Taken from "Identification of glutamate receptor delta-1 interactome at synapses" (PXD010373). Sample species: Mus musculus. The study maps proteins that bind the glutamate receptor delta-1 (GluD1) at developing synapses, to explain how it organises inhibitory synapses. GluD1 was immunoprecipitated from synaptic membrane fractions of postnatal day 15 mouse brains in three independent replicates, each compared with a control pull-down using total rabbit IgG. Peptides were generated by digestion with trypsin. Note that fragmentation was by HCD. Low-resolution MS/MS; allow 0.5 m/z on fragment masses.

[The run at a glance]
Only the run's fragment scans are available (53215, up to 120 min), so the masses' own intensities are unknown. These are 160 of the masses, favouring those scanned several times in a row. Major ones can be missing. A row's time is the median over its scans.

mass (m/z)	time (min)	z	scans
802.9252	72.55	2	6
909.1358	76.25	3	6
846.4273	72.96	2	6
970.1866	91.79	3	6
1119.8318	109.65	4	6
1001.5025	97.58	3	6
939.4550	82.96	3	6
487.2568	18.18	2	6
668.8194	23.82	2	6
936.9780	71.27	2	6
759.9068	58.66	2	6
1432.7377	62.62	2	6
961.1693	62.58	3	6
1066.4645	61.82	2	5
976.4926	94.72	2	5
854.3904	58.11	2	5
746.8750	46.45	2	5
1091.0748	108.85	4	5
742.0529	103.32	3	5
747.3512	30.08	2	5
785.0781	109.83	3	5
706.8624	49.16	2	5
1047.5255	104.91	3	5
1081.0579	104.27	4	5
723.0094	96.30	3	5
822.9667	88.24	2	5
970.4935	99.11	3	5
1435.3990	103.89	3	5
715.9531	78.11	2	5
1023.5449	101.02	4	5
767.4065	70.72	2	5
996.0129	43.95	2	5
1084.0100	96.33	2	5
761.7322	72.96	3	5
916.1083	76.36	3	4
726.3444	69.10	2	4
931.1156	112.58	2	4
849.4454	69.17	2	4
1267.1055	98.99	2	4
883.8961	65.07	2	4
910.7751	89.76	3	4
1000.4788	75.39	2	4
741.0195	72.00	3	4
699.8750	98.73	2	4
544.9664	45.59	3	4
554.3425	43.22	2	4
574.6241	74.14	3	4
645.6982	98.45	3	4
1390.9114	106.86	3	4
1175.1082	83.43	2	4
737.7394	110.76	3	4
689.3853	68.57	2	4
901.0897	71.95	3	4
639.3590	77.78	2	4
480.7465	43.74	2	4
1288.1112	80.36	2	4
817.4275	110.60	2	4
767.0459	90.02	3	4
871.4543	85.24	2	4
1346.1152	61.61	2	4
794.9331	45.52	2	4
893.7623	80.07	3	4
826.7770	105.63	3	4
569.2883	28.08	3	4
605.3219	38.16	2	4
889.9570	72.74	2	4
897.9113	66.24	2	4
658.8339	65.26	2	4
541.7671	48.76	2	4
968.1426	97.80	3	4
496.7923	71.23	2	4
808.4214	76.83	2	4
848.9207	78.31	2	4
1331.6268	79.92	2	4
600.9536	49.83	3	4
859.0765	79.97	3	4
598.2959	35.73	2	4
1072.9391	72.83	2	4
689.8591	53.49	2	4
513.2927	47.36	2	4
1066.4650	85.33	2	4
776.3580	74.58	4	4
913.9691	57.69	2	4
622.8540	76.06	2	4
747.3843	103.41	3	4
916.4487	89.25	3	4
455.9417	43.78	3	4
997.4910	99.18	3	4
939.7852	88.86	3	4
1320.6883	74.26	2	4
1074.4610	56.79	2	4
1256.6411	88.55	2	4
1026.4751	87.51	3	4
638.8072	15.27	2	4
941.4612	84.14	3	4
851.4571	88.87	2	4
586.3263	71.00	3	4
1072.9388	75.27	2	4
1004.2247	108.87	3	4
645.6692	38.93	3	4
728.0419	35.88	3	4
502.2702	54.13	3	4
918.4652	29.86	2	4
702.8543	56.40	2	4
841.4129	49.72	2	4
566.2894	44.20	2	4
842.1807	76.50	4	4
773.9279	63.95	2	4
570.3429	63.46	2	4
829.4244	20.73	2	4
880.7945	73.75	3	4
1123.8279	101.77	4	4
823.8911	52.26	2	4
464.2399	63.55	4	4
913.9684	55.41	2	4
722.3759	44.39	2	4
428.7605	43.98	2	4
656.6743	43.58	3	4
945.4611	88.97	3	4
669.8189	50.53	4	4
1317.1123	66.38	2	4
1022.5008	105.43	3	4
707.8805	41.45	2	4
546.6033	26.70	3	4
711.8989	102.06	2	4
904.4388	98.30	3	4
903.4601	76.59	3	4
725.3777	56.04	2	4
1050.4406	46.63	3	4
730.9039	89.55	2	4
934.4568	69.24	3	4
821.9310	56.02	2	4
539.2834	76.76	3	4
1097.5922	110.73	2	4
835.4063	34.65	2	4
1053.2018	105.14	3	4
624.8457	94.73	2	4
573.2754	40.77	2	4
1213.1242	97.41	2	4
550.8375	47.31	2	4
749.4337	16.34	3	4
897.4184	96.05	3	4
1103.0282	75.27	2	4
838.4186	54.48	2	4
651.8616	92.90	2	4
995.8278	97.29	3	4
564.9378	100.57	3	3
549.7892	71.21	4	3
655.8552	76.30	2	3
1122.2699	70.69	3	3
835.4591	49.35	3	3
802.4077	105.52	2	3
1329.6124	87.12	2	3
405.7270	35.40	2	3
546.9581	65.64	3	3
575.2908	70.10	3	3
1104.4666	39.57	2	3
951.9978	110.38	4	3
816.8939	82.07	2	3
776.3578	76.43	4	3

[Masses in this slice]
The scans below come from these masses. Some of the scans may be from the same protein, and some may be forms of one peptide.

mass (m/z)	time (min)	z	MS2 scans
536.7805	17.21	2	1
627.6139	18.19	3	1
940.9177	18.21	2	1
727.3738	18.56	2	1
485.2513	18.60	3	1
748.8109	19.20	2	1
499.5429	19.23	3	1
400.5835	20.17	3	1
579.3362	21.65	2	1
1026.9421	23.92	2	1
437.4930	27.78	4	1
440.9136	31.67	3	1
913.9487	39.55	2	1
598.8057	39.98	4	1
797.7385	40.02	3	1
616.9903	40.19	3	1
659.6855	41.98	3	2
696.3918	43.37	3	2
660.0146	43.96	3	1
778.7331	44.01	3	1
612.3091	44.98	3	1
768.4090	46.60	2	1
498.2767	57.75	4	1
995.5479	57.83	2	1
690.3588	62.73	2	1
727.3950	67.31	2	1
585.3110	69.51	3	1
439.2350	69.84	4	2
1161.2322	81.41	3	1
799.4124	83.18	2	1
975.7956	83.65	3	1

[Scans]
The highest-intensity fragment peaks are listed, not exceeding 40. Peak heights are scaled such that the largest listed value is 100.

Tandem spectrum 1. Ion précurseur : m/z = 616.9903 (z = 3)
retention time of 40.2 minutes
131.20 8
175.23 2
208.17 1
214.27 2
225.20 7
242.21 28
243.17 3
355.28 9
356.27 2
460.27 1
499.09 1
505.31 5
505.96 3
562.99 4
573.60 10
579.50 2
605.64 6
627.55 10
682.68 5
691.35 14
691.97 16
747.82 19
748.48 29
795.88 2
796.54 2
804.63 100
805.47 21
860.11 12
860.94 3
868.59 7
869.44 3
Peak assignments: b2-NH3 at 225.20, b2 at 242.21, b3 at 355.28, b3+i at 356.27, y8^2 at 505.31, y9^2 at 562.99, y10^2 at 627.55, y11^2 at 691.35, y12^2 at 747.82, y13^2 at 804.63, y14^2 at 868.59
Top hit: LQLLQEDYNRTATQR (prob. 0.99)
Protein: Rho guanine nucleotide exchange factor 12 (Arhgef12, Q8R4H2)

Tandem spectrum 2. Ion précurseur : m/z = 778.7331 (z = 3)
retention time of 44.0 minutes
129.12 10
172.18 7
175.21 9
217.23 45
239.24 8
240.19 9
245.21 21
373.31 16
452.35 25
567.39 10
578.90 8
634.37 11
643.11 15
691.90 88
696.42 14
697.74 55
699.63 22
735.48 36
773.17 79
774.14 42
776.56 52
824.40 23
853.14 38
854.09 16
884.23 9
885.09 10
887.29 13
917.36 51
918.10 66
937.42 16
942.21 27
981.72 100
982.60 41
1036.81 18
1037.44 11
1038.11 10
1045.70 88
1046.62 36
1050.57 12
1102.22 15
Peak assignments: y1 at 175.21, a2 at 217.23, b2 at 245.21, b3 at 373.31, y3 at 452.35, y4 at 567.39, b9^2 at 578.90, b10^2 at 643.11, y5 at 696.42, y16^3 at 697.74, b11^2 at 699.63, y17^3 at 735.48, prec-H2O^3 at 773.17, y6 at 824.40, y13^2 at 853.14, b7 at 887.29, y14^2 at 917.36, y7 at 937.42, b15^2 at 942.21, y15^2 at 981.72, y16-H2O^2 at 1036.81, y16^2 at 1045.70, y8 at 1050.57, y17^2 at 1102.22
Top hit: MLQKEQERLQLLQEDYNR (prob. 0.99)
Protein: Rho guanine nucleotide exchange factor 12 (Arhgef12, Q8R4H2)

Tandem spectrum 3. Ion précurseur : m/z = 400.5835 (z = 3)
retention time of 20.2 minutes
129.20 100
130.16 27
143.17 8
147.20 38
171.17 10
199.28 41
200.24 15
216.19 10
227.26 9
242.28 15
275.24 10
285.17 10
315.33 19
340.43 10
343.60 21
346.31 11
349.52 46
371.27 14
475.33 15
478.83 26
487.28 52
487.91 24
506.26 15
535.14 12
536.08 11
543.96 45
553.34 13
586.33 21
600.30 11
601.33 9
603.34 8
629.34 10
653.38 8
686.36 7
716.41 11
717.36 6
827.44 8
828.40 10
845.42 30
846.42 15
Peak assignments: y1-H2O at 129.20, y1 at 147.20, a2 at 199.28, b2 at 227.26, y2 at 275.24, y3 at 346.31, y4 at 475.33, y8^2 at 487.28, y9^2 at 543.96, y5-NH3 at 586.33, y5 at 603.34, y6 at 716.41, y6+i at 717.36, y7 at 845.42, y7+i at 846.42
Top hit: LLKEIQEAKK (prob. 0.99)
Protein: Rho guanine nucleotide exchange factor 12 (Arhgef12, Q8R4H2)

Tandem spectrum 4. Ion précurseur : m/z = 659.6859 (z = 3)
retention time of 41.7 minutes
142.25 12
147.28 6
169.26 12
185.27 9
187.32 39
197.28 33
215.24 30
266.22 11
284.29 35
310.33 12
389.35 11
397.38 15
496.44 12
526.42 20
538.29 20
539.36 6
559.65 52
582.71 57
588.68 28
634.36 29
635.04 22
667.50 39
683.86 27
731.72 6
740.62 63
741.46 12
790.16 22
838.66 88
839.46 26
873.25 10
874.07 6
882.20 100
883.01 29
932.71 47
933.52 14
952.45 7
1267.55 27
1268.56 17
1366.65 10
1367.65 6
Peak assignments: y1 at 147.28, a2 at 187.32, b2-H2O at 197.28, b2 at 215.24, b3-H2O at 284.29, y3 at 389.35, y4 at 526.42, y15^3 at 559.65, y16^3 at 588.68, y11^2 at 634.36, y12^2 at 683.86, y13-H2O^2 at 731.72, y13^2 at 740.62, y14^2 at 790.16, y7 or y15^2 at 838.66, y16-H2O^2 at 873.25, y16^2 at 882.20, y17^2 at 932.71, y8 at 952.45, y11 at 1267.55, y11+i at 1268.56, y12 at 1366.65, y12+i at 1367.65
Top hit: ITSPVLVGEENNVVHNQK (prob. 0.99)
Protein: Rho guanine nucleotide exchange factor 12 (Arhgef12, Q8R4H2)

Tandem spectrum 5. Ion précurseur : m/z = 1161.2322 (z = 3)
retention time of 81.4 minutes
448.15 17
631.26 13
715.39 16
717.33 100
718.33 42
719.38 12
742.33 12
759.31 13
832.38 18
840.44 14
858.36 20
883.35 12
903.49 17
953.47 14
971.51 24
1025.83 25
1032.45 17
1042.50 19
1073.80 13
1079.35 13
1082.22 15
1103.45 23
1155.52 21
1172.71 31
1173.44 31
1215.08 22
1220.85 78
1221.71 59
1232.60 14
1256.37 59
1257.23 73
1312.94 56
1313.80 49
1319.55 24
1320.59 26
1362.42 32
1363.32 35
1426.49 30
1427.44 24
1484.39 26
Peak assignments: y4 at 448.15, b7 at 631.26, y7 at 717.33, y7+i at 718.33, b9-NH3 at 742.33, b9 at 759.31, y8 at 832.38, b10-H2O at 840.44, b10 at 858.36, b19^2 at 883.35, y9 at 903.49, b11-H2O at 953.47, b11 at 971.51, b22^2 at 1025.83, y10 at 1032.45, b12 at 1042.50, b23^2 at 1082.22, y11 at 1103.45, prec-H2O^3 at 1155.52, y24^2 at 1220.85, y12 at 1232.60, y25^2 at 1256.37, y26^2 at 1312.94, y13 at 1319.55, y27^2 at 1362.42, y29^2 at 1426.49
Top hit: ATGSAQDGAVIAPSRPLGDALTLSEAEADPGDGLCR (prob. 0.90)
Protein: Rho guanine nucleotide exchange factor 12 (Arhgef12, Q8R4H2)

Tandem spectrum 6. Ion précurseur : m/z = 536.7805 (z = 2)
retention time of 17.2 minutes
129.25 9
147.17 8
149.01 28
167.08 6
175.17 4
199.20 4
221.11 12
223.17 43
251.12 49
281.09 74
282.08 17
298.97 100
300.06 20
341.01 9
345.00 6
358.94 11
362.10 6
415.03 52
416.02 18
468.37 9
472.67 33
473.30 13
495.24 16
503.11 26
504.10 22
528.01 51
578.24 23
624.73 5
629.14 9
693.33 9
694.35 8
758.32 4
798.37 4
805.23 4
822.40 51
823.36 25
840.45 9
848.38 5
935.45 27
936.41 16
Peak assignments: y1 at 147.17, a2 at 223.17, b2 at 251.12, b3-H2O at 362.10, y7^2 at 468.37, b4 at 495.24, prec-H2O^2 at 528.01, y4 at 578.24, y5 at 693.33, b6 at 798.37, y6-NH3 at 805.23, y6 at 822.40, y6+i at 823.36, y7 at 935.45, y7+i at 936.41
Top hit: HLEDFRQK (prob. 0.99)
Protein: Rho guanine nucleotide exchange factor 12 (Arhgef12, Q8R4H2)

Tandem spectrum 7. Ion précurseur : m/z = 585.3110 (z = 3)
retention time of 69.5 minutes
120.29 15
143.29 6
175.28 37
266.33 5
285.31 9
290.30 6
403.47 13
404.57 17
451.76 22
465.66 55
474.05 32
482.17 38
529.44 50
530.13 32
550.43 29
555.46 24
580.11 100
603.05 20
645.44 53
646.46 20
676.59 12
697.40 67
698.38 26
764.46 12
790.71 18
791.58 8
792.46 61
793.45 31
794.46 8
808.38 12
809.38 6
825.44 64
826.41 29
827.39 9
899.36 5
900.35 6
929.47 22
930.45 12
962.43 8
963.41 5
Peak assignments: imm(F) at 120.29, y1 at 175.28, y2 at 290.30, y3 or b3 at 403.47, b7^2 at 465.66, y7^2 at 482.17, b8^2 at 529.44, y4 at 550.43, y8^2 at 555.46, b9^2 at 603.05, b5 at 645.44, b5+i at 646.46, y10^2 or b10^2 at 676.59, y5 at 697.40, y5+i at 698.38, b12^2 or y12-H2O^2 at 790.71, b6 at 792.46, b6+i at 793.45, y6-NH3 at 808.38, y6-NH3+i at 809.38, y6 at 825.44, y6+i at 826.41, b7 at 929.47, b7+i at 930.45, y7 at 962.43, y7+i at 963.41
Top hit: RVFLEFHQFFLDR (prob. 0.99)
Protein: Rho guanine nucleotide exchange factor 12 (Arhgef12, Q8R4H2)

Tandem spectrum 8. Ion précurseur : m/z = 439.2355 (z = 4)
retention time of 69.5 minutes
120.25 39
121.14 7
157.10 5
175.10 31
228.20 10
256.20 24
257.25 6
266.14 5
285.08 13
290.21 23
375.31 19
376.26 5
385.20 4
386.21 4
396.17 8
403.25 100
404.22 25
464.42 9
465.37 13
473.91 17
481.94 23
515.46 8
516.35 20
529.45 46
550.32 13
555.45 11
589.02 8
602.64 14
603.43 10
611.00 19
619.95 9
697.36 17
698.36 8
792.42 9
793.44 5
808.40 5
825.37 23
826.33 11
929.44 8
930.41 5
Same neutral mass as scan 7, in a different charge state and at about the same time. Recurring here: that scan's b9^2, y1, y2, y4, y5, y6, y7^2 and y8^2.
Peak assignments: imm(F) at 120.25, y1-H2O at 157.10, y1 at 175.10, a2 at 228.20, b2 at 256.20, y2 at 290.21, a3 at 375.31, y3 or b3 at 403.25, b7^2 at 465.37, y7^2 at 481.94, b4 at 516.35, b8^2 at 529.45, y4 at 550.32, y8^2 at 555.45, b9^2 at 602.64, y9-H2O^2 at 611.00, y9^2 at 619.95, y5 at 697.36, y5+i at 698.36, b6 at 792.42, b6+i at 793.44, y6-NH3 at 808.40, y6 at 825.37, y6+i at 826.33, b7 at 929.44, b7+i at 930.41
Top hit: RVFLEFHQFFLDR (prob. 0.99)
Protein: Rho guanine nucleotide exchange factor 12 (Arhgef12, Q8R4H2)

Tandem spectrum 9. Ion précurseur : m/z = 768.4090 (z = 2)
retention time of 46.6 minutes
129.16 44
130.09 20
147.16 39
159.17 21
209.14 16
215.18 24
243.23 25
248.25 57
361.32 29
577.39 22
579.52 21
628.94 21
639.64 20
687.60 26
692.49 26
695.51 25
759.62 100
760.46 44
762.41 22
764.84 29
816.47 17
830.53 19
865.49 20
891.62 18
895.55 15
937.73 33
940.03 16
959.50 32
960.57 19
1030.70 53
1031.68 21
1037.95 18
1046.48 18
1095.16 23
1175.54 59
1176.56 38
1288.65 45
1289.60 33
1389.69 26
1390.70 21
Peak assignments: a1 at 129.16, y1 at 147.16, y2 at 248.25, y3 at 361.32, y5 at 577.39, b13^2 at 695.51, prec-H2O^2 at 759.62, b8 at 830.53, b9 at 959.50, b9+i at 960.57, b10 at 1046.48, b11 at 1175.54, b11+i at 1176.56, b12 at 1288.65, b12+i at 1289.60, b13 at 1389.69, b13+i at 1390.70
Top hit: RSMGLTLAESELTK (prob. 0.99)
Protein: Rho guanine nucleotide exchange factor 12 (Arhgef12, Q8R4H2)

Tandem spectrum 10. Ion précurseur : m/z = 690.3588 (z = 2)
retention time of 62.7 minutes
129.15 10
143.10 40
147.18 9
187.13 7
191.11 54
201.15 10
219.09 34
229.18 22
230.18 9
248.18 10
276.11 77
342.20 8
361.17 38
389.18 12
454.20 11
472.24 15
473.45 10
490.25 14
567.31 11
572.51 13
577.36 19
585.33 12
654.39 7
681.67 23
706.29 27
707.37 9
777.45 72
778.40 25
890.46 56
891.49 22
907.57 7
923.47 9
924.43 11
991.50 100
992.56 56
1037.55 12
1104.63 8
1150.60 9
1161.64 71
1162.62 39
Against scan 9, this peptide measures about 156.10 Da lighter. The peaks in common include scan 9's y1, y2, y3 and y5.
Peak assignments: y1-H2O at 129.15, y1 at 147.18, a2 at 191.11, b2-H2O at 201.15, b2 at 219.09, y2 at 248.18, b3 at 276.11, y3 at 361.17, b4 at 389.18, b5-H2O or y4-H2O at 472.24, b5 or y4 at 490.25, y11-H2O^2 at 572.51, y5 at 577.36, b6-H2O at 585.33, prec-H2O^2 at 681.67, y6 at 706.29, y6+i at 707.37, y7 at 777.45, y7+i at 778.40, y8 at 890.46, y8+i at 891.49, y9 at 991.50, y9+i at 992.56, y10 at 1104.63, y11 at 1161.64, y11+i at 1162.62
Top hit: SMGLTLAESELTK (prob. 0.99)
Protein: Rho guanine nucleotide exchange factor 12 (Arhgef12, Q8R4H2)

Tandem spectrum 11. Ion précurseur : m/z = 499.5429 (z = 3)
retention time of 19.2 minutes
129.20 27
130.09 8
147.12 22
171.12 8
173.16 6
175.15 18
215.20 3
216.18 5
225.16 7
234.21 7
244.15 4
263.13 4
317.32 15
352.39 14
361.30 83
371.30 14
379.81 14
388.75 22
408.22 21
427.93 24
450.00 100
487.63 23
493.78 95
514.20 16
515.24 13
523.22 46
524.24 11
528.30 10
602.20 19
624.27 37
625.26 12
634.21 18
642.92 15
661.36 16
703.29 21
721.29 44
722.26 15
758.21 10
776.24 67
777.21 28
Peak assignments: y1-H2O at 129.20, y1 at 147.12, b2 at 175.15, y2-H2O at 216.18, y2 at 234.21, b3-H2O at 244.15, y7^2 at 361.30, b7-H2O^2 at 379.81, b7^2 at 388.75, y4 at 408.22, b9^2 at 487.63, prec-H2O^3 at 493.78, b5 at 514.20, y5 at 523.22, y5+i at 524.24, y6 at 624.27, y6+i at 625.26, b6 at 661.36, y7-H2O at 703.29, y7 at 721.29, y7+i at 722.26, b7 at 776.24, b7+i at 777.21
Top hit: SSSHDFDPTDSSSK (prob. 0.99)
Protein: Rho guanine nucleotide exchange factor 12 (Arhgef12, Q8R4H2)

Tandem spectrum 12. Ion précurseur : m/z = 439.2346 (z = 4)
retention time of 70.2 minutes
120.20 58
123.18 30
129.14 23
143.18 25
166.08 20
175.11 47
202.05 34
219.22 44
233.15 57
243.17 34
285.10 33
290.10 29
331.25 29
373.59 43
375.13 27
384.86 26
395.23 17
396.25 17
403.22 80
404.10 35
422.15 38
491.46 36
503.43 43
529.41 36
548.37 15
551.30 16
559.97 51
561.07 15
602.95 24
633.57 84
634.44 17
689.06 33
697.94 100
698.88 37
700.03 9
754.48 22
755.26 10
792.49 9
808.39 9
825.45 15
Peak assignments: none made
Top hit: not identified

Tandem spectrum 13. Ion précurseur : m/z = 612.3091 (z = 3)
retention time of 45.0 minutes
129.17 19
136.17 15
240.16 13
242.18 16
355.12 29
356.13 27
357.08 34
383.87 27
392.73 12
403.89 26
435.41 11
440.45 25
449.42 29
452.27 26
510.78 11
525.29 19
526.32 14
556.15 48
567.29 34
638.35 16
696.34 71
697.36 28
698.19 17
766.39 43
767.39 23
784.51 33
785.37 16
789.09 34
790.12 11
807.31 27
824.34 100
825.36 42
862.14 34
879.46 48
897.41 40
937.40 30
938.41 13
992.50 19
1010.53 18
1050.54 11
Peak assignments: imm(Y) at 136.17, b2-H2O at 240.16, b6^2 at 392.73, b7-H2O^2 at 440.45, b7^2 at 449.42, y3 at 452.27, b4-H2O at 525.29, y4 at 567.29, b5-H2O at 638.35, y5 at 696.34, y5+i at 697.36, b6-H2O at 766.39, b6 at 784.51, b6+i at 785.37, y12^2 at 789.09, y6-NH3 at 807.31, y6 at 824.34, y6+i at 825.36, b7-H2O at 879.46, b7 at 897.41, y7 at 937.40, y7+i at 938.41, b8 at 1010.53, y8 at 1050.54
Top hit: EQERLQLLQEDYNR as its M+1 isotope (prob. 0.99)
Protein: Rho guanine nucleotide exchange factor 12 (Arhgef12, Q8R4H2)

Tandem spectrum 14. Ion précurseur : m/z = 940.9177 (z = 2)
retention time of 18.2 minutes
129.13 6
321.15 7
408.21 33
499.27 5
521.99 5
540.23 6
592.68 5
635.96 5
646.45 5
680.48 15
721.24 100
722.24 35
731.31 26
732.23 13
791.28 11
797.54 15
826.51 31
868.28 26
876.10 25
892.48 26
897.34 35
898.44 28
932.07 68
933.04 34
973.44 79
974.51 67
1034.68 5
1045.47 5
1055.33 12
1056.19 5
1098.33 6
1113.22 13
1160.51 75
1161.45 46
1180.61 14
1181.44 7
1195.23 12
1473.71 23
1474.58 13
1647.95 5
Against scan 11, this peptide measures about 384.21 Da heavier. Shared peaks include scan 11's y4 and y7. Shifted by that mass: scan 11's b5 to 898.44 (b8 here), b6 to 1045.47 (b9 here), b7 to 1160.51 (b10 here).
Peak assignments: y1-H2O at 129.13, y3 at 321.15, y4 at 408.21, b6 at 646.45, y7 at 721.24, y7+i at 722.24, b16^2 at 868.28, b8 at 898.44, prec-H2O^2 at 932.07, b9 at 1045.47, y10 at 1098.33, b10 at 1160.51, b10+i at 1161.45, b13 at 1473.71, b13+i at 1474.58
Top hit: VERSSSHDFDPTDSSSK (prob. 0.99)
Protein: Rho guanine nucleotide exchange factor 12 (Arhgef12, Q8R4H2)

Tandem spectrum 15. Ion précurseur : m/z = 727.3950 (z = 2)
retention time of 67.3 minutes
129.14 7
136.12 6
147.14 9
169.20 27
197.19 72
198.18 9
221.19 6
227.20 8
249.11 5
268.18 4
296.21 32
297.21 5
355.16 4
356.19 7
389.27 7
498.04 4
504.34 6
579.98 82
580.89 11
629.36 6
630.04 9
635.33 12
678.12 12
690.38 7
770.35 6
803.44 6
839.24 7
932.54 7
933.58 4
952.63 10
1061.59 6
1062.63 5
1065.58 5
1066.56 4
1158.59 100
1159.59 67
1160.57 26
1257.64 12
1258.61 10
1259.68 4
Peak assignments: y1-H2O at 129.14, y1 at 147.14, a2 at 169.20, b2 at 197.19, a3 at 268.18, b3 at 296.21, y3 at 389.27, y10^2 at 579.98, y11^2 at 629.36, y12^2 at 678.12, y6 at 690.38, y7 at 803.44, y9 at 1061.59, y9+i at 1062.63, b10 at 1065.58, y10 at 1158.59, y10+i at 1159.59, y11 at 1257.64, y11+i at 1258.61
Top hit: VPVPEEISVDLEK (prob. 0.99)
Protein: Rho guanine nucleotide exchange factor 12 (Arhgef12, Q8R4H2)

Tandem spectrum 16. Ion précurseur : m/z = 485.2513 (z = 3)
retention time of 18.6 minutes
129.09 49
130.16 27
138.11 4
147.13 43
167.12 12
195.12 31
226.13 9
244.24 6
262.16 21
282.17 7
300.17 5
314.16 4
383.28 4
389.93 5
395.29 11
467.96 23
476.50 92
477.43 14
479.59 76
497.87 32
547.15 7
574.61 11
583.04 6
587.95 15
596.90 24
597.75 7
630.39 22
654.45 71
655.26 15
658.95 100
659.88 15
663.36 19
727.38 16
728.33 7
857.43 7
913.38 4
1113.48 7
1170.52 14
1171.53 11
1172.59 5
Peak assignments: y1-H2O at 129.09, y1 at 147.13, a2 at 167.12, b2 at 195.12, y2-H2O at 244.24, y2 at 262.16, b3 at 282.17, b7^2 at 389.93, b4 at 395.29, prec-H2O^3 at 479.59, b9^2 at 497.87, y5 at 547.15, b11-H2O^2 at 587.95, b11^2 at 596.90, y11^2 at 630.39, b12^2 at 654.45, y12^2 at 658.95
Top hit: HGSILNRESPTDK (prob. 0.99)
Protein: Rho guanine nucleotide exchange factor 12 (Arhgef12, Q8R4H2)

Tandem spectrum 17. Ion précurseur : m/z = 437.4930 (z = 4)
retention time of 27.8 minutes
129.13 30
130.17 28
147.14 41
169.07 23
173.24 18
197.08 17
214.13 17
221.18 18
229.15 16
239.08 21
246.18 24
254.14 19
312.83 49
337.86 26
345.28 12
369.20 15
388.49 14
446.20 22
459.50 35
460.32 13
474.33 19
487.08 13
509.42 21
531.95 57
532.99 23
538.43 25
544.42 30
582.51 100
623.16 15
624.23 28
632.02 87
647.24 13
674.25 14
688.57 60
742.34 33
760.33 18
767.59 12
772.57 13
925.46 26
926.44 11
Peak assignments: y1-H2O at 129.13, y1 at 147.14, y3^2 at 173.24, b2-NH3 at 197.08, b2 at 214.13, y2-NH3 at 229.15, y2 at 246.18, b3-NH3 at 254.14, y3 at 345.28, y12^3 at 459.50, y4 at 474.33, y9^2 at 531.95, y10^2 at 582.51, y11^2 at 632.02, y12^2 at 688.57, b14-H2O^2 at 742.34, y14^2 at 767.59, y8 at 925.46, y8+i at 926.44
Top hit: VNGTLVTHSNHLEVVK (prob. 0.99)
Protein: Rho guanine nucleotide exchange factor 12 (Arhgef12, Q8R4H2)

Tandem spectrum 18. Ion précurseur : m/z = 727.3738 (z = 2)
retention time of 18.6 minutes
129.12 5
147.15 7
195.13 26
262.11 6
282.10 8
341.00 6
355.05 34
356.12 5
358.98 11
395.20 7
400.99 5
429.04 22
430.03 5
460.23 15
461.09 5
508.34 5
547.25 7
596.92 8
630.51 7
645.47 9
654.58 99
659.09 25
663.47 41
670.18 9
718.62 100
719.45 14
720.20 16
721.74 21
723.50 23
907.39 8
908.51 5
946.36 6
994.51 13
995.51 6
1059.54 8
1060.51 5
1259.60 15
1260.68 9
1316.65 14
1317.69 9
The same neutral mass as scan 16, in a different charge state and at about the same time. The peaks in common include that scan's b4, b11^2, b12^2, y1, y2, y5, y11^2 and y12^2.
Peak assignments: y1-H2O at 129.12, y1 at 147.15, b2 at 195.13, y2 at 262.11, b3 at 282.10, b4 at 395.20, y4 at 460.23, y4+i at 461.09, b5 at 508.34, y5 at 547.25, b11^2 at 596.92, y11^2 at 630.51, b12-H2O^2 at 645.47, b12^2 at 654.58, y12^2 at 659.09, prec-H2O^2 at 718.62, b8 at 907.39, b8+i at 908.51, y8 at 946.36, b9 at 994.51, b9+i at 995.51, y9 at 1059.54, y9+i at 1060.51, y11 at 1259.60, y11+i at 1260.68, y12 at 1316.65, y12+i at 1317.69
Top hit: HGSILNRESPTDK (prob. 0.99)
Protein: Rho guanine nucleotide exchange factor 12 (Arhgef12, Q8R4H2)

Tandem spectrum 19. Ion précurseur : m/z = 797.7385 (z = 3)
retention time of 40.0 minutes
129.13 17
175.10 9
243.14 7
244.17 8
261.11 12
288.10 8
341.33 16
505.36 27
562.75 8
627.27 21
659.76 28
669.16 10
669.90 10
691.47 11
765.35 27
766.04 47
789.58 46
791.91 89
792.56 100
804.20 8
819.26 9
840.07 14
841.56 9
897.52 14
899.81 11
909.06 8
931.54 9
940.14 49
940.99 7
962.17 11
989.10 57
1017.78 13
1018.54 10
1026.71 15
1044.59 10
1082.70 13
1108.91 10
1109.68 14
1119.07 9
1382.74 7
Compared with scan 1, the neutral mass is about 542.24 Da heavier. Shared peaks include scan 1's y8^2, y9^2, y10^2, y11^2 and y13^2. Moved by the same mass: that scan's b3 to 897.52 (b7 here).
Peak assignments: y1 at 175.10, y8^2 at 505.36, y9^2 at 562.75, y10^2 at 627.27, y16^3 at 669.16, y11^2 at 691.47, prec-H2O^3 at 791.91, y13^2 at 804.20, b7 at 897.52, b14-H2O^2 or b14-NH3^2 at 899.81, b18^2 at 1108.91, b11 at 1382.74
Top hit: EQERLQLLQEDYNRTATQR (prob. 0.90)
Protein: Rho guanine nucleotide exchange factor 12 (Arhgef12, Q8R4H2)

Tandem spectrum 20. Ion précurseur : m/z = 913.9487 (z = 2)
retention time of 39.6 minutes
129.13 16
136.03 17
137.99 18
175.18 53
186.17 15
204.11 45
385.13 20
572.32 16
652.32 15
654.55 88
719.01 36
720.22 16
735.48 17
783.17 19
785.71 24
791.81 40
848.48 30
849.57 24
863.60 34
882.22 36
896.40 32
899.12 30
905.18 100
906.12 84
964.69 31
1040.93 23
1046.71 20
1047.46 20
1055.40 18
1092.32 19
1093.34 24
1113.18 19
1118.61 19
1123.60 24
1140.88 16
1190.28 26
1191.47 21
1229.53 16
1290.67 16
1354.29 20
Peak assignments: imm(Y) at 136.03, y1 or b2 at 175.18, y3-NH3 at 385.13, y5 at 572.32, y11^2 at 654.55, y12^2 at 719.01, y6 at 735.48, y7 at 848.48, prec-H2O^2 at 905.18, y9-H2O at 1046.71, b10 at 1092.32, y11-NH3 at 1290.67
Top hit: SSSEESRSEIYGLVQR (prob. 0.90)
Protein: Rho guanine nucleotide exchange factor 12 (Arhgef12, Q8R4H2)

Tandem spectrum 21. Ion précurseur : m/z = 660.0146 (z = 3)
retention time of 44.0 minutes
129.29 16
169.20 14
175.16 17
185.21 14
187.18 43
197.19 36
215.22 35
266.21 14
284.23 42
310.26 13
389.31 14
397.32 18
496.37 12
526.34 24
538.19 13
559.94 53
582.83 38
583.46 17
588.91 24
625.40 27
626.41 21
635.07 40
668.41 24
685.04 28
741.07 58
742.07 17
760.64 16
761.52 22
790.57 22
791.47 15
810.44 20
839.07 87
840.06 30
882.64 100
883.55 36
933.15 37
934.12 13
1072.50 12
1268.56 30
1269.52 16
Against scan 4, the neutral mass is about 0.99 Da heavier. The peaks in common include scan 4's y3, y4, y13^2, y14^2, y15^3, y16^2, y16^3 and y17^2.
Peak assignments: y1-H2O or y2-H2O^2 at 129.29, a2 at 187.18, b2-H2O at 197.19, b2 at 215.22, b3-H2O at 284.23, y3 at 389.31, y4 at 526.34, y15^3 at 559.94, a6 at 583.46, y16^3 at 588.91, y5 at 625.40, y11^2 at 635.07, b13-H2O^2 at 668.41, y13^2 at 741.07, y14^2 at 790.57, y15^2 at 839.07, y16^2 at 882.64, y17^2 at 933.15, y11 at 1268.56, y11+i at 1269.52
Top hit: ITSPVLVGEEN(+0.98)NVVHNQK (prob. 0.75); alternatively ITSPVLVGEENN(+0.98)VVHNQK (prob. 0.15)
Too few site-determining ions to place the modification firmly.
Protein: Rho guanine nucleotide exchange factor 12 (Arhgef12, Q8R4H2)

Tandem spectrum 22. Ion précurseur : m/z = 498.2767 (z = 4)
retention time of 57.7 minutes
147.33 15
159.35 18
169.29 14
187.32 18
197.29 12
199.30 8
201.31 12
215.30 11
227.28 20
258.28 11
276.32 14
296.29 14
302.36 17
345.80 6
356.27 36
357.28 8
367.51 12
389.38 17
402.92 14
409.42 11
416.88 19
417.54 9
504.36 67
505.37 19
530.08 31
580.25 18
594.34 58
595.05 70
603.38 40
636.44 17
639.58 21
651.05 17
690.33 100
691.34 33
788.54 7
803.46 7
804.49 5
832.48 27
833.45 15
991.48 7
Against scan 15, the neutral mass is about 536.30 Da heavier. Recurring here: scan 15's y1, y3, y6, y7 and y10^2. Moved by the same mass: scan 15's b3 to 832.48 (b8 here).
Peak assignments: y1 at 147.33, b2 at 159.35, y2-H2O at 258.28, y2 at 276.32, b3 at 296.29, y5^2 at 302.36, y6^2 at 345.80, b7^2 at 367.51, y3 at 389.38, b4 at 409.42, b8^2 at 416.88, y4 at 504.36, y4+i at 505.37, b10^2 at 530.08, y10^2 at 580.25, b11^2 at 594.34, y5 at 603.38, b6 at 636.44, b12^2 at 651.05, y6 at 690.33, y6+i at 691.34, y7 at 803.46, b8 at 832.48, b8+i at 833.45
Top hit: SAHLKVPVPEEISVDLEK (prob. 0.99)
Protein: Rho guanine nucleotide exchange factor 12 (Arhgef12, Q8R4H2)

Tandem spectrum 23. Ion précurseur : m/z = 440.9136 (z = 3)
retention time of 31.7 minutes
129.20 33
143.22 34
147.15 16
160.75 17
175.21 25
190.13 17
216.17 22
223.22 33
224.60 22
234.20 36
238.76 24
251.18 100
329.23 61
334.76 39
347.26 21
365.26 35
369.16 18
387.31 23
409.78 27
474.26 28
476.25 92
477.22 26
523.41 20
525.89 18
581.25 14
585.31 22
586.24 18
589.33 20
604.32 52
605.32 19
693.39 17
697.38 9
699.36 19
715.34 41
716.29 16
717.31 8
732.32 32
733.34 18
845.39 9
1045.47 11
Peak assignments: y1-H2O at 129.20, y1 at 147.15, y2-H2O at 216.17, a2 at 223.22, y2 at 234.20, b4^2 at 238.76, b2 at 251.18, y3-H2O at 329.23, y3 at 347.26, b4 at 476.25, b4+i at 477.22, b5 at 589.33, y5 at 604.32, y5+i at 605.32, b6-H2O at 699.36, y6 at 732.32, y6+i at 733.34, y7 at 845.39
Top hit: HIPQLQEQLSK (prob. 0.99)
Protein: Rho guanine nucleotide exchange factor 12 (Arhgef12, Q8R4H2)

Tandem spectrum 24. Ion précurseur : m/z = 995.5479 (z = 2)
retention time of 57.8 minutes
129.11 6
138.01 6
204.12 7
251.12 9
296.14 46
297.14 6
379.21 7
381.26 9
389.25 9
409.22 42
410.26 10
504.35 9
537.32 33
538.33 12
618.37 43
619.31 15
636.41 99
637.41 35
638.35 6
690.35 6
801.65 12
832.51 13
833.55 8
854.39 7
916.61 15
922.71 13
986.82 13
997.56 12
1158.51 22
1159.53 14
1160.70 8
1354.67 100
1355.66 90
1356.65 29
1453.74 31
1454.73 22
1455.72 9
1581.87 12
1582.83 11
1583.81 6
Same neutral mass as scan 22, in a different charge state and at about the same time. Shared peaks include scan 22's b3, b4, b6, b8, y3, y4 and y6.
Peak assignments: y1-H2O at 129.11, b3 at 296.14, a4 at 381.26, y3 at 389.25, b4 at 409.22, b4+i at 410.26, y4 at 504.35, b5 at 537.32, b5+i at 538.33, b6-H2O at 618.37, b6 at 636.41, b6+i at 637.41, y6 at 690.35, b15^2 at 801.65, b8 at 832.51, b8+i at 833.55, y16^2 at 916.61, b17^2 at 922.71, prec-H2O^2 at 986.82, y10 at 1158.51, y10+i at 1159.53, y12 at 1354.67, y12+i at 1355.66, y13 at 1453.74, y13+i at 1454.73, y14 at 1581.87, y14+i at 1582.83
Top hit: SAHLKVPVPEEISVDLEK (prob. 0.99)
Protein: Rho guanine nucleotide exchange factor 12 (Arhgef12, Q8R4H2)

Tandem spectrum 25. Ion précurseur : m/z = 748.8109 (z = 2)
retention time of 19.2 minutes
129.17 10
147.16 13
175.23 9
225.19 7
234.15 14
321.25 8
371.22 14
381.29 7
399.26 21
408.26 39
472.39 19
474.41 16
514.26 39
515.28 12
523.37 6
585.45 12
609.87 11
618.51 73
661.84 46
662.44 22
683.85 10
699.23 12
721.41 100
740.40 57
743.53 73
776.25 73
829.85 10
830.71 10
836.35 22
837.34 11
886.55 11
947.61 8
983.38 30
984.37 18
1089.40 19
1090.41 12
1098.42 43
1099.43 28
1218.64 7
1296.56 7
The same neutral mass as scan 11, in a different charge state and at about the same time. Shared peaks include scan 11's b2, b5, b7, y1, y4, y5 and y7.
Peak assignments: y1-H2O at 129.17, y1 at 147.16, b2 at 175.23, y2 or a3 at 234.15, y3 at 321.25, a4 at 371.22, b4-H2O at 381.29, b4 at 399.26, y4 at 408.26, b5 at 514.26, b5+i at 515.28, y5 at 523.37, y11^2 at 618.51, y12^2 at 661.84, y7 at 721.41, b7 at 776.25, y8 at 836.35, y8+i at 837.34, y9 at 983.38, y9+i at 984.37, b10 at 1089.40, b10+i at 1090.41, y10 at 1098.42, y10+i at 1099.43, y11-NH3 at 1218.64
Top hit: SSSHDFDPTDSSSK (prob. 0.99)
Protein: Rho guanine nucleotide exchange factor 12 (Arhgef12, Q8R4H2)

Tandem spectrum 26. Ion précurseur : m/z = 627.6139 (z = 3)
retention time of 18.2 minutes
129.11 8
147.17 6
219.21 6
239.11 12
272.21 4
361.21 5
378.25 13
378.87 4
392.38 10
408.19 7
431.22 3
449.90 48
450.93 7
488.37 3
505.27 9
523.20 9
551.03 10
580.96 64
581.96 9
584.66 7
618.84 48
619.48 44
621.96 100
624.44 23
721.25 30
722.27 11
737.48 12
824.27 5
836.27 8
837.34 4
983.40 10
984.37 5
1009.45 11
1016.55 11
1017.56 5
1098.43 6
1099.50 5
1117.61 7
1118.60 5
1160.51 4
Same neutral mass as scan 14, at another charge and at about the same time. Shared peaks include scan 14's b10, y4, y7 and y10.
Peak assignments: y1-H2O at 129.11, y1 at 147.17, y7^2 at 361.21, b7^2 at 392.38, y4 at 408.19, b8^2 at 449.90, y5-H2O at 505.27, y5 at 523.20, b10^2 at 580.96, prec-H2O^3 at 621.96, y6 at 624.44, y7 at 721.25, y7+i at 722.27, b13^2 at 737.48, b15^2 at 824.27, y8 at 836.27, y8+i at 837.34, y9 at 983.40, y9+i at 984.37, y10 at 1098.43, y10+i at 1099.50, b10 at 1160.51
Top hit: VERSSSHDFDPTDSSSK (prob. 0.99)
Protein: Rho guanine nucleotide exchange factor 12 (Arhgef12, Q8R4H2)

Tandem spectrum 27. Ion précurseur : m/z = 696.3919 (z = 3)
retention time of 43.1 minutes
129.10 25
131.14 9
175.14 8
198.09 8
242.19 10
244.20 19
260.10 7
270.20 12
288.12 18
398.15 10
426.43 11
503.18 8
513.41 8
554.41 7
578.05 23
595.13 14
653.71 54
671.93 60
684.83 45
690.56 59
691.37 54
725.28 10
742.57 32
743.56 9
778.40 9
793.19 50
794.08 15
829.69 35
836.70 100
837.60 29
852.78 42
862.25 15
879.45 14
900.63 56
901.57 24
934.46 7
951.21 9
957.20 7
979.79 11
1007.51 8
Peak assignments: y1 at 175.14, a3 at 260.10, y2-H2O or b3-H2O at 270.20, y2 or b3 at 288.12, b4-H2O at 398.15, y7^2 at 426.43, b5 at 503.18, y4 at 513.41, y9^2 at 578.05, y17^3 at 653.71, prec-H2O^3 at 690.56, y12^2 at 742.57, y13^2 at 793.19, y14^2 at 836.70, y15^2 or b16^2 at 900.63, y16^2 at 951.21, b17^2 at 957.20, y17^2 at 979.79
Top hit: (+42.01)-SGTQSTITDRFPLKKPIR (prob. 0.99)
Protein: Rho guanine nucleotide exchange factor 12 (Arhgef12, Q8R4H2)

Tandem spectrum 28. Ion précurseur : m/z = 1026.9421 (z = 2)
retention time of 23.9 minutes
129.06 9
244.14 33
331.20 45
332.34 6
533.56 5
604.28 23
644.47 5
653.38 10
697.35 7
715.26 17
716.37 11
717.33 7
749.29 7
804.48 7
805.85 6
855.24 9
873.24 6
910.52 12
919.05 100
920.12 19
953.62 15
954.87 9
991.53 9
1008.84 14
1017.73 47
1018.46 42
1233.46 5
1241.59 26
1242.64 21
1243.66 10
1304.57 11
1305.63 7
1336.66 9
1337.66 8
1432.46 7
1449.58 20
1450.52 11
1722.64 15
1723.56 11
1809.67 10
Peak assignments: y1-H2O at 129.06, y2 at 244.14, y3 at 331.20, y6 at 604.28, b7 at 749.29, b16^2 at 804.48, y18^2 at 919.05, prec-H2O^2 at 1017.73, y12 at 1233.46, y13 at 1304.57, y13+i at 1305.63, b14-NH3 at 1432.46, b14 at 1449.58, b14+i at 1450.52, b17 at 1722.64, b17+i at 1723.56, b18 at 1809.67
Top hit: TDWSSGDASRPSSDSADSPK (prob. 0.90)
Protein: Rho guanine nucleotide exchange factor 12 (Arhgef12, Q8R4H2)

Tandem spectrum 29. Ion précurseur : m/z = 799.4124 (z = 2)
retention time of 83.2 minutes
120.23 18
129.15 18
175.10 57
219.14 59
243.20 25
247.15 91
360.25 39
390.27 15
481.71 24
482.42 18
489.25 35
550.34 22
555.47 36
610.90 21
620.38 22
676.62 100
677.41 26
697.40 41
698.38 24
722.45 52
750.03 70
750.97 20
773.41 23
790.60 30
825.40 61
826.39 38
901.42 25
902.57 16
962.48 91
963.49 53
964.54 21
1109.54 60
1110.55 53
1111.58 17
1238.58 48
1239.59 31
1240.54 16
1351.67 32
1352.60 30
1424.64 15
Against scan 7, the neutral mass is about 156.10 Da lighter. The peaks in common include scan 7's y1, y4, y5, y6, y7, y7^2 and y8^2. Shifted by that mass: scan 7's b5 to 489.25 (b4 here), b7 to 773.41 (b6 here).
Peak assignments: imm(F) at 120.23, y1 at 175.10, a2 at 219.14, b2 at 247.15, b3 at 360.25, y7^2 at 481.71, b4 at 489.25, y4 at 550.34, y8^2 at 555.47, y9-H2O^2 at 610.90, y10^2 at 676.62, y5 at 697.40, y5+i at 698.38, y11^2 at 750.03, b6 at 773.41, prec-H2O^2 at 790.60, y6 at 825.40, y6+i at 826.39, b7 at 901.42, b7+i at 902.57, y7 at 962.48, y7+i at 963.49, y8 at 1109.54, y9 at 1238.58, y9+i at 1239.59, y10 at 1351.67, y10+i at 1352.60
Top hit: VFLEFHQFFLDR (prob. 0.99)
Protein: Rho guanine nucleotide exchange factor 12 (Arhgef12, Q8R4H2)

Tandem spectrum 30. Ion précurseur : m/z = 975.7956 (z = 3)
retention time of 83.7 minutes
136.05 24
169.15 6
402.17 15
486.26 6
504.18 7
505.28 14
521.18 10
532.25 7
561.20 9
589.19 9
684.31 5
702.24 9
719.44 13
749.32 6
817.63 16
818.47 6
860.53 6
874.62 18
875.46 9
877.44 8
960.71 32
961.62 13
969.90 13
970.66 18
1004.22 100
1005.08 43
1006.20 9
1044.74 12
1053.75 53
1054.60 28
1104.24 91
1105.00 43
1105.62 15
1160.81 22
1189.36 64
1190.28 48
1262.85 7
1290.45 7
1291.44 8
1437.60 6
Peak assignments: b4 at 402.17, y5 at 505.28, a5 at 521.18, b6-NH3 at 589.19, b7-NH3 at 702.24, b7 or y13^2 at 719.44, y7 at 749.32, y15^2 at 817.63, y8-NH3 at 860.53, y16^2 at 874.62, y8 at 877.44, y18^2 at 960.71, prec-H2O^3 at 969.90, y19^2 at 1004.22, y20-H2O^2 at 1044.74, y20^2 at 1053.75, y21^2 at 1104.24, y22^2 at 1160.81, y23^2 at 1189.36, y24^2 at 1262.85, y12 at 1290.45, y25^2 at 1291.44, y13 at 1437.60
Top hit: DDNGFGLTVSGDNPVFVQSVKEDGAAMR (prob. 0.99)
Protein: Rho guanine nucleotide exchange factor 12 (Arhgef12, Q8R4H2)

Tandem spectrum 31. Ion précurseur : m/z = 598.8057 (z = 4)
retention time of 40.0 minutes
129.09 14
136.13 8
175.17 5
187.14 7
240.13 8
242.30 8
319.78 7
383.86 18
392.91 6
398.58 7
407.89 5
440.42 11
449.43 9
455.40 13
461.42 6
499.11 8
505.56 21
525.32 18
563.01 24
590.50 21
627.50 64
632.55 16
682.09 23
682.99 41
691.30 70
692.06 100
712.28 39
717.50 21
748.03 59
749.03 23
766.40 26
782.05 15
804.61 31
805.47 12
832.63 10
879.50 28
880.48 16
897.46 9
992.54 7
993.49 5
Peak assignments: imm(Y) at 136.13, y1 at 175.17, b2-H2O at 240.13, b6^2 at 392.91, b7^2 at 449.43, y11^3 at 461.42, y12^3 at 499.11, y8^2 or b8^2 at 505.56, b4-H2O at 525.32, y9^2 at 563.01, y10^2 at 627.50, b11-H2O^2 or y11-NH3^2 at 682.99, y11^2 at 691.30, b11^2 at 692.06, y17^3 at 712.28, y12^2 at 748.03, b6-H2O at 766.40, y13^2 at 804.61, b7-H2O at 879.50, b7 at 897.46
Top hit: EQERLQLLQEDYNRTATQR as its M+1 isotope (prob. 0.90)
Protein: Rho guanine nucleotide exchange factor 12 (Arhgef12, Q8R4H2)

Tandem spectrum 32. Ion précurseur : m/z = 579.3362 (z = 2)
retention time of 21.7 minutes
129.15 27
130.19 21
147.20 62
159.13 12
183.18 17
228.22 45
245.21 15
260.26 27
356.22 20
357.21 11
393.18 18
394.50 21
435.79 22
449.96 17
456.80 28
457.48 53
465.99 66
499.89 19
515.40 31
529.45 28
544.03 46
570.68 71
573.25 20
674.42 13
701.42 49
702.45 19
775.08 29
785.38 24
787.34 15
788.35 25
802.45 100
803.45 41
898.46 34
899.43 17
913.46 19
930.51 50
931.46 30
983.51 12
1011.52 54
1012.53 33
Peak assignments: b2 at 129.15, y1 at 147.20, b3 at 228.22, y2 at 260.26, b4 at 356.22, b9^2 at 449.96, b5 at 457.48, y8^2 at 465.99, y9^2 at 515.40, y4 at 529.45, y10^2 at 544.03, prec-H2O^2 at 570.68, y6 at 701.42, y6+i at 702.45, b8 at 785.38, y7 at 802.45, y7+i at 803.45, b9 at 898.46, b9+i at 899.43, y8-NH3 at 913.46, y8 at 930.51, y8+i at 931.46, a10 at 983.51, b10 at 1011.52, b10+i at 1012.53
Top hit: AGVQTGDRIIK (prob. 0.99)
Protein: Rho guanine nucleotide exchange factor 12 (Arhgef12, Q8R4H2)

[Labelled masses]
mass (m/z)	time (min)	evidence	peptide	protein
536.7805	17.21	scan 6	HLEDFRQK	Arhgef12
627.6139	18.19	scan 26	VERSSSHDFDPTDSSSK	Arhgef12
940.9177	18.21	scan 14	VERSSSHDFDPTDSSSK	Arhgef12
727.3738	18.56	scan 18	HGSILNRESPTDK	Arhgef12
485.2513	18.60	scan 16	HGSILNRESPTDK	Arhgef12
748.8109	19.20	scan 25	SSSHDFDPTDSSSK	Arhgef12
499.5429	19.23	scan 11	SSSHDFDPTDSSSK	Arhgef12
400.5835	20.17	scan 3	LLKEIQEAKK	Arhgef12
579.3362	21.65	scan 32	AGVQTGDRIIK	Arhgef12
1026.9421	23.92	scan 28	TDWSSGDASRPSSDSADSPK	Arhgef12
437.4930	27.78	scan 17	VNGTLVTHSNHLEVVK	Arhgef12
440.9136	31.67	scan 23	HIPQLQEQLSK	Arhgef12
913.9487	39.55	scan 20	SSSEESRSEIYGLVQR	Arhgef12
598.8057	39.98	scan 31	EQERLQLLQEDYNRTATQR as its M+1 isotope	Arhgef12
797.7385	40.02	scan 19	EQERLQLLQEDYNRTATQR	Arhgef12
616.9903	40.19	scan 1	LQLLQEDYNRTATQR	Arhgef12
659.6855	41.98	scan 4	ITSPVLVGEENNVVHNQK	Arhgef12
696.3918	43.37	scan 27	(+42.01)-SGTQSTITDRFPLKKPIR	Arhgef12
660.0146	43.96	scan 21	ITSPVLVGEEN(+0.98)NVVHNQK (site uncertain)	Arhgef12
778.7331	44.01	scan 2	MLQKEQERLQLLQEDYNR	Arhgef12
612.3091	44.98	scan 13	EQERLQLLQEDYNR as its M+1 isotope	Arhgef12
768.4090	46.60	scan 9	RSMGLTLAESELTK	Arhgef12
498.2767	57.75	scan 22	SAHLKVPVPEEISVDLEK	Arhgef12
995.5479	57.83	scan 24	SAHLKVPVPEEISVDLEK	Arhgef12
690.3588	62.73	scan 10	SMGLTLAESELTK	Arhgef12
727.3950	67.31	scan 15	VPVPEEISVDLEK	Arhgef12
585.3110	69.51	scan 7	RVFLEFHQFFLDR	Arhgef12
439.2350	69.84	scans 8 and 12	RVFLEFHQFFLDR	Arhgef12
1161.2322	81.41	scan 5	ATGSAQDGAVIAPSRPLGDALTLSEAEADPGDGLCR	Arhgef12
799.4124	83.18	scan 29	VFLEFHQFFLDR	Arhgef12
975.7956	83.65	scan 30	DDNGFGLTVSGDNPVFVQSVKEDGAAMR	Arhgef12

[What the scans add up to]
- Scans 1, 2, 3, 4, 5, 6, 7, 8, 9, 10, 11, 13, 14, 15, 16, 17, 18, 19, 20, 21, 22, 23, 24, 25, 26, 27, 28, 29, 30, 31 and 32: 24 peptides of Rho guanine nucleotide exchange factor 12 (Arhgef12, Q8R4H2). These scans cover residues 2-32, 36-52, 56-71, 78-132, 188-205, 212-311, 420-450 and 479-500 of its 1543 residues.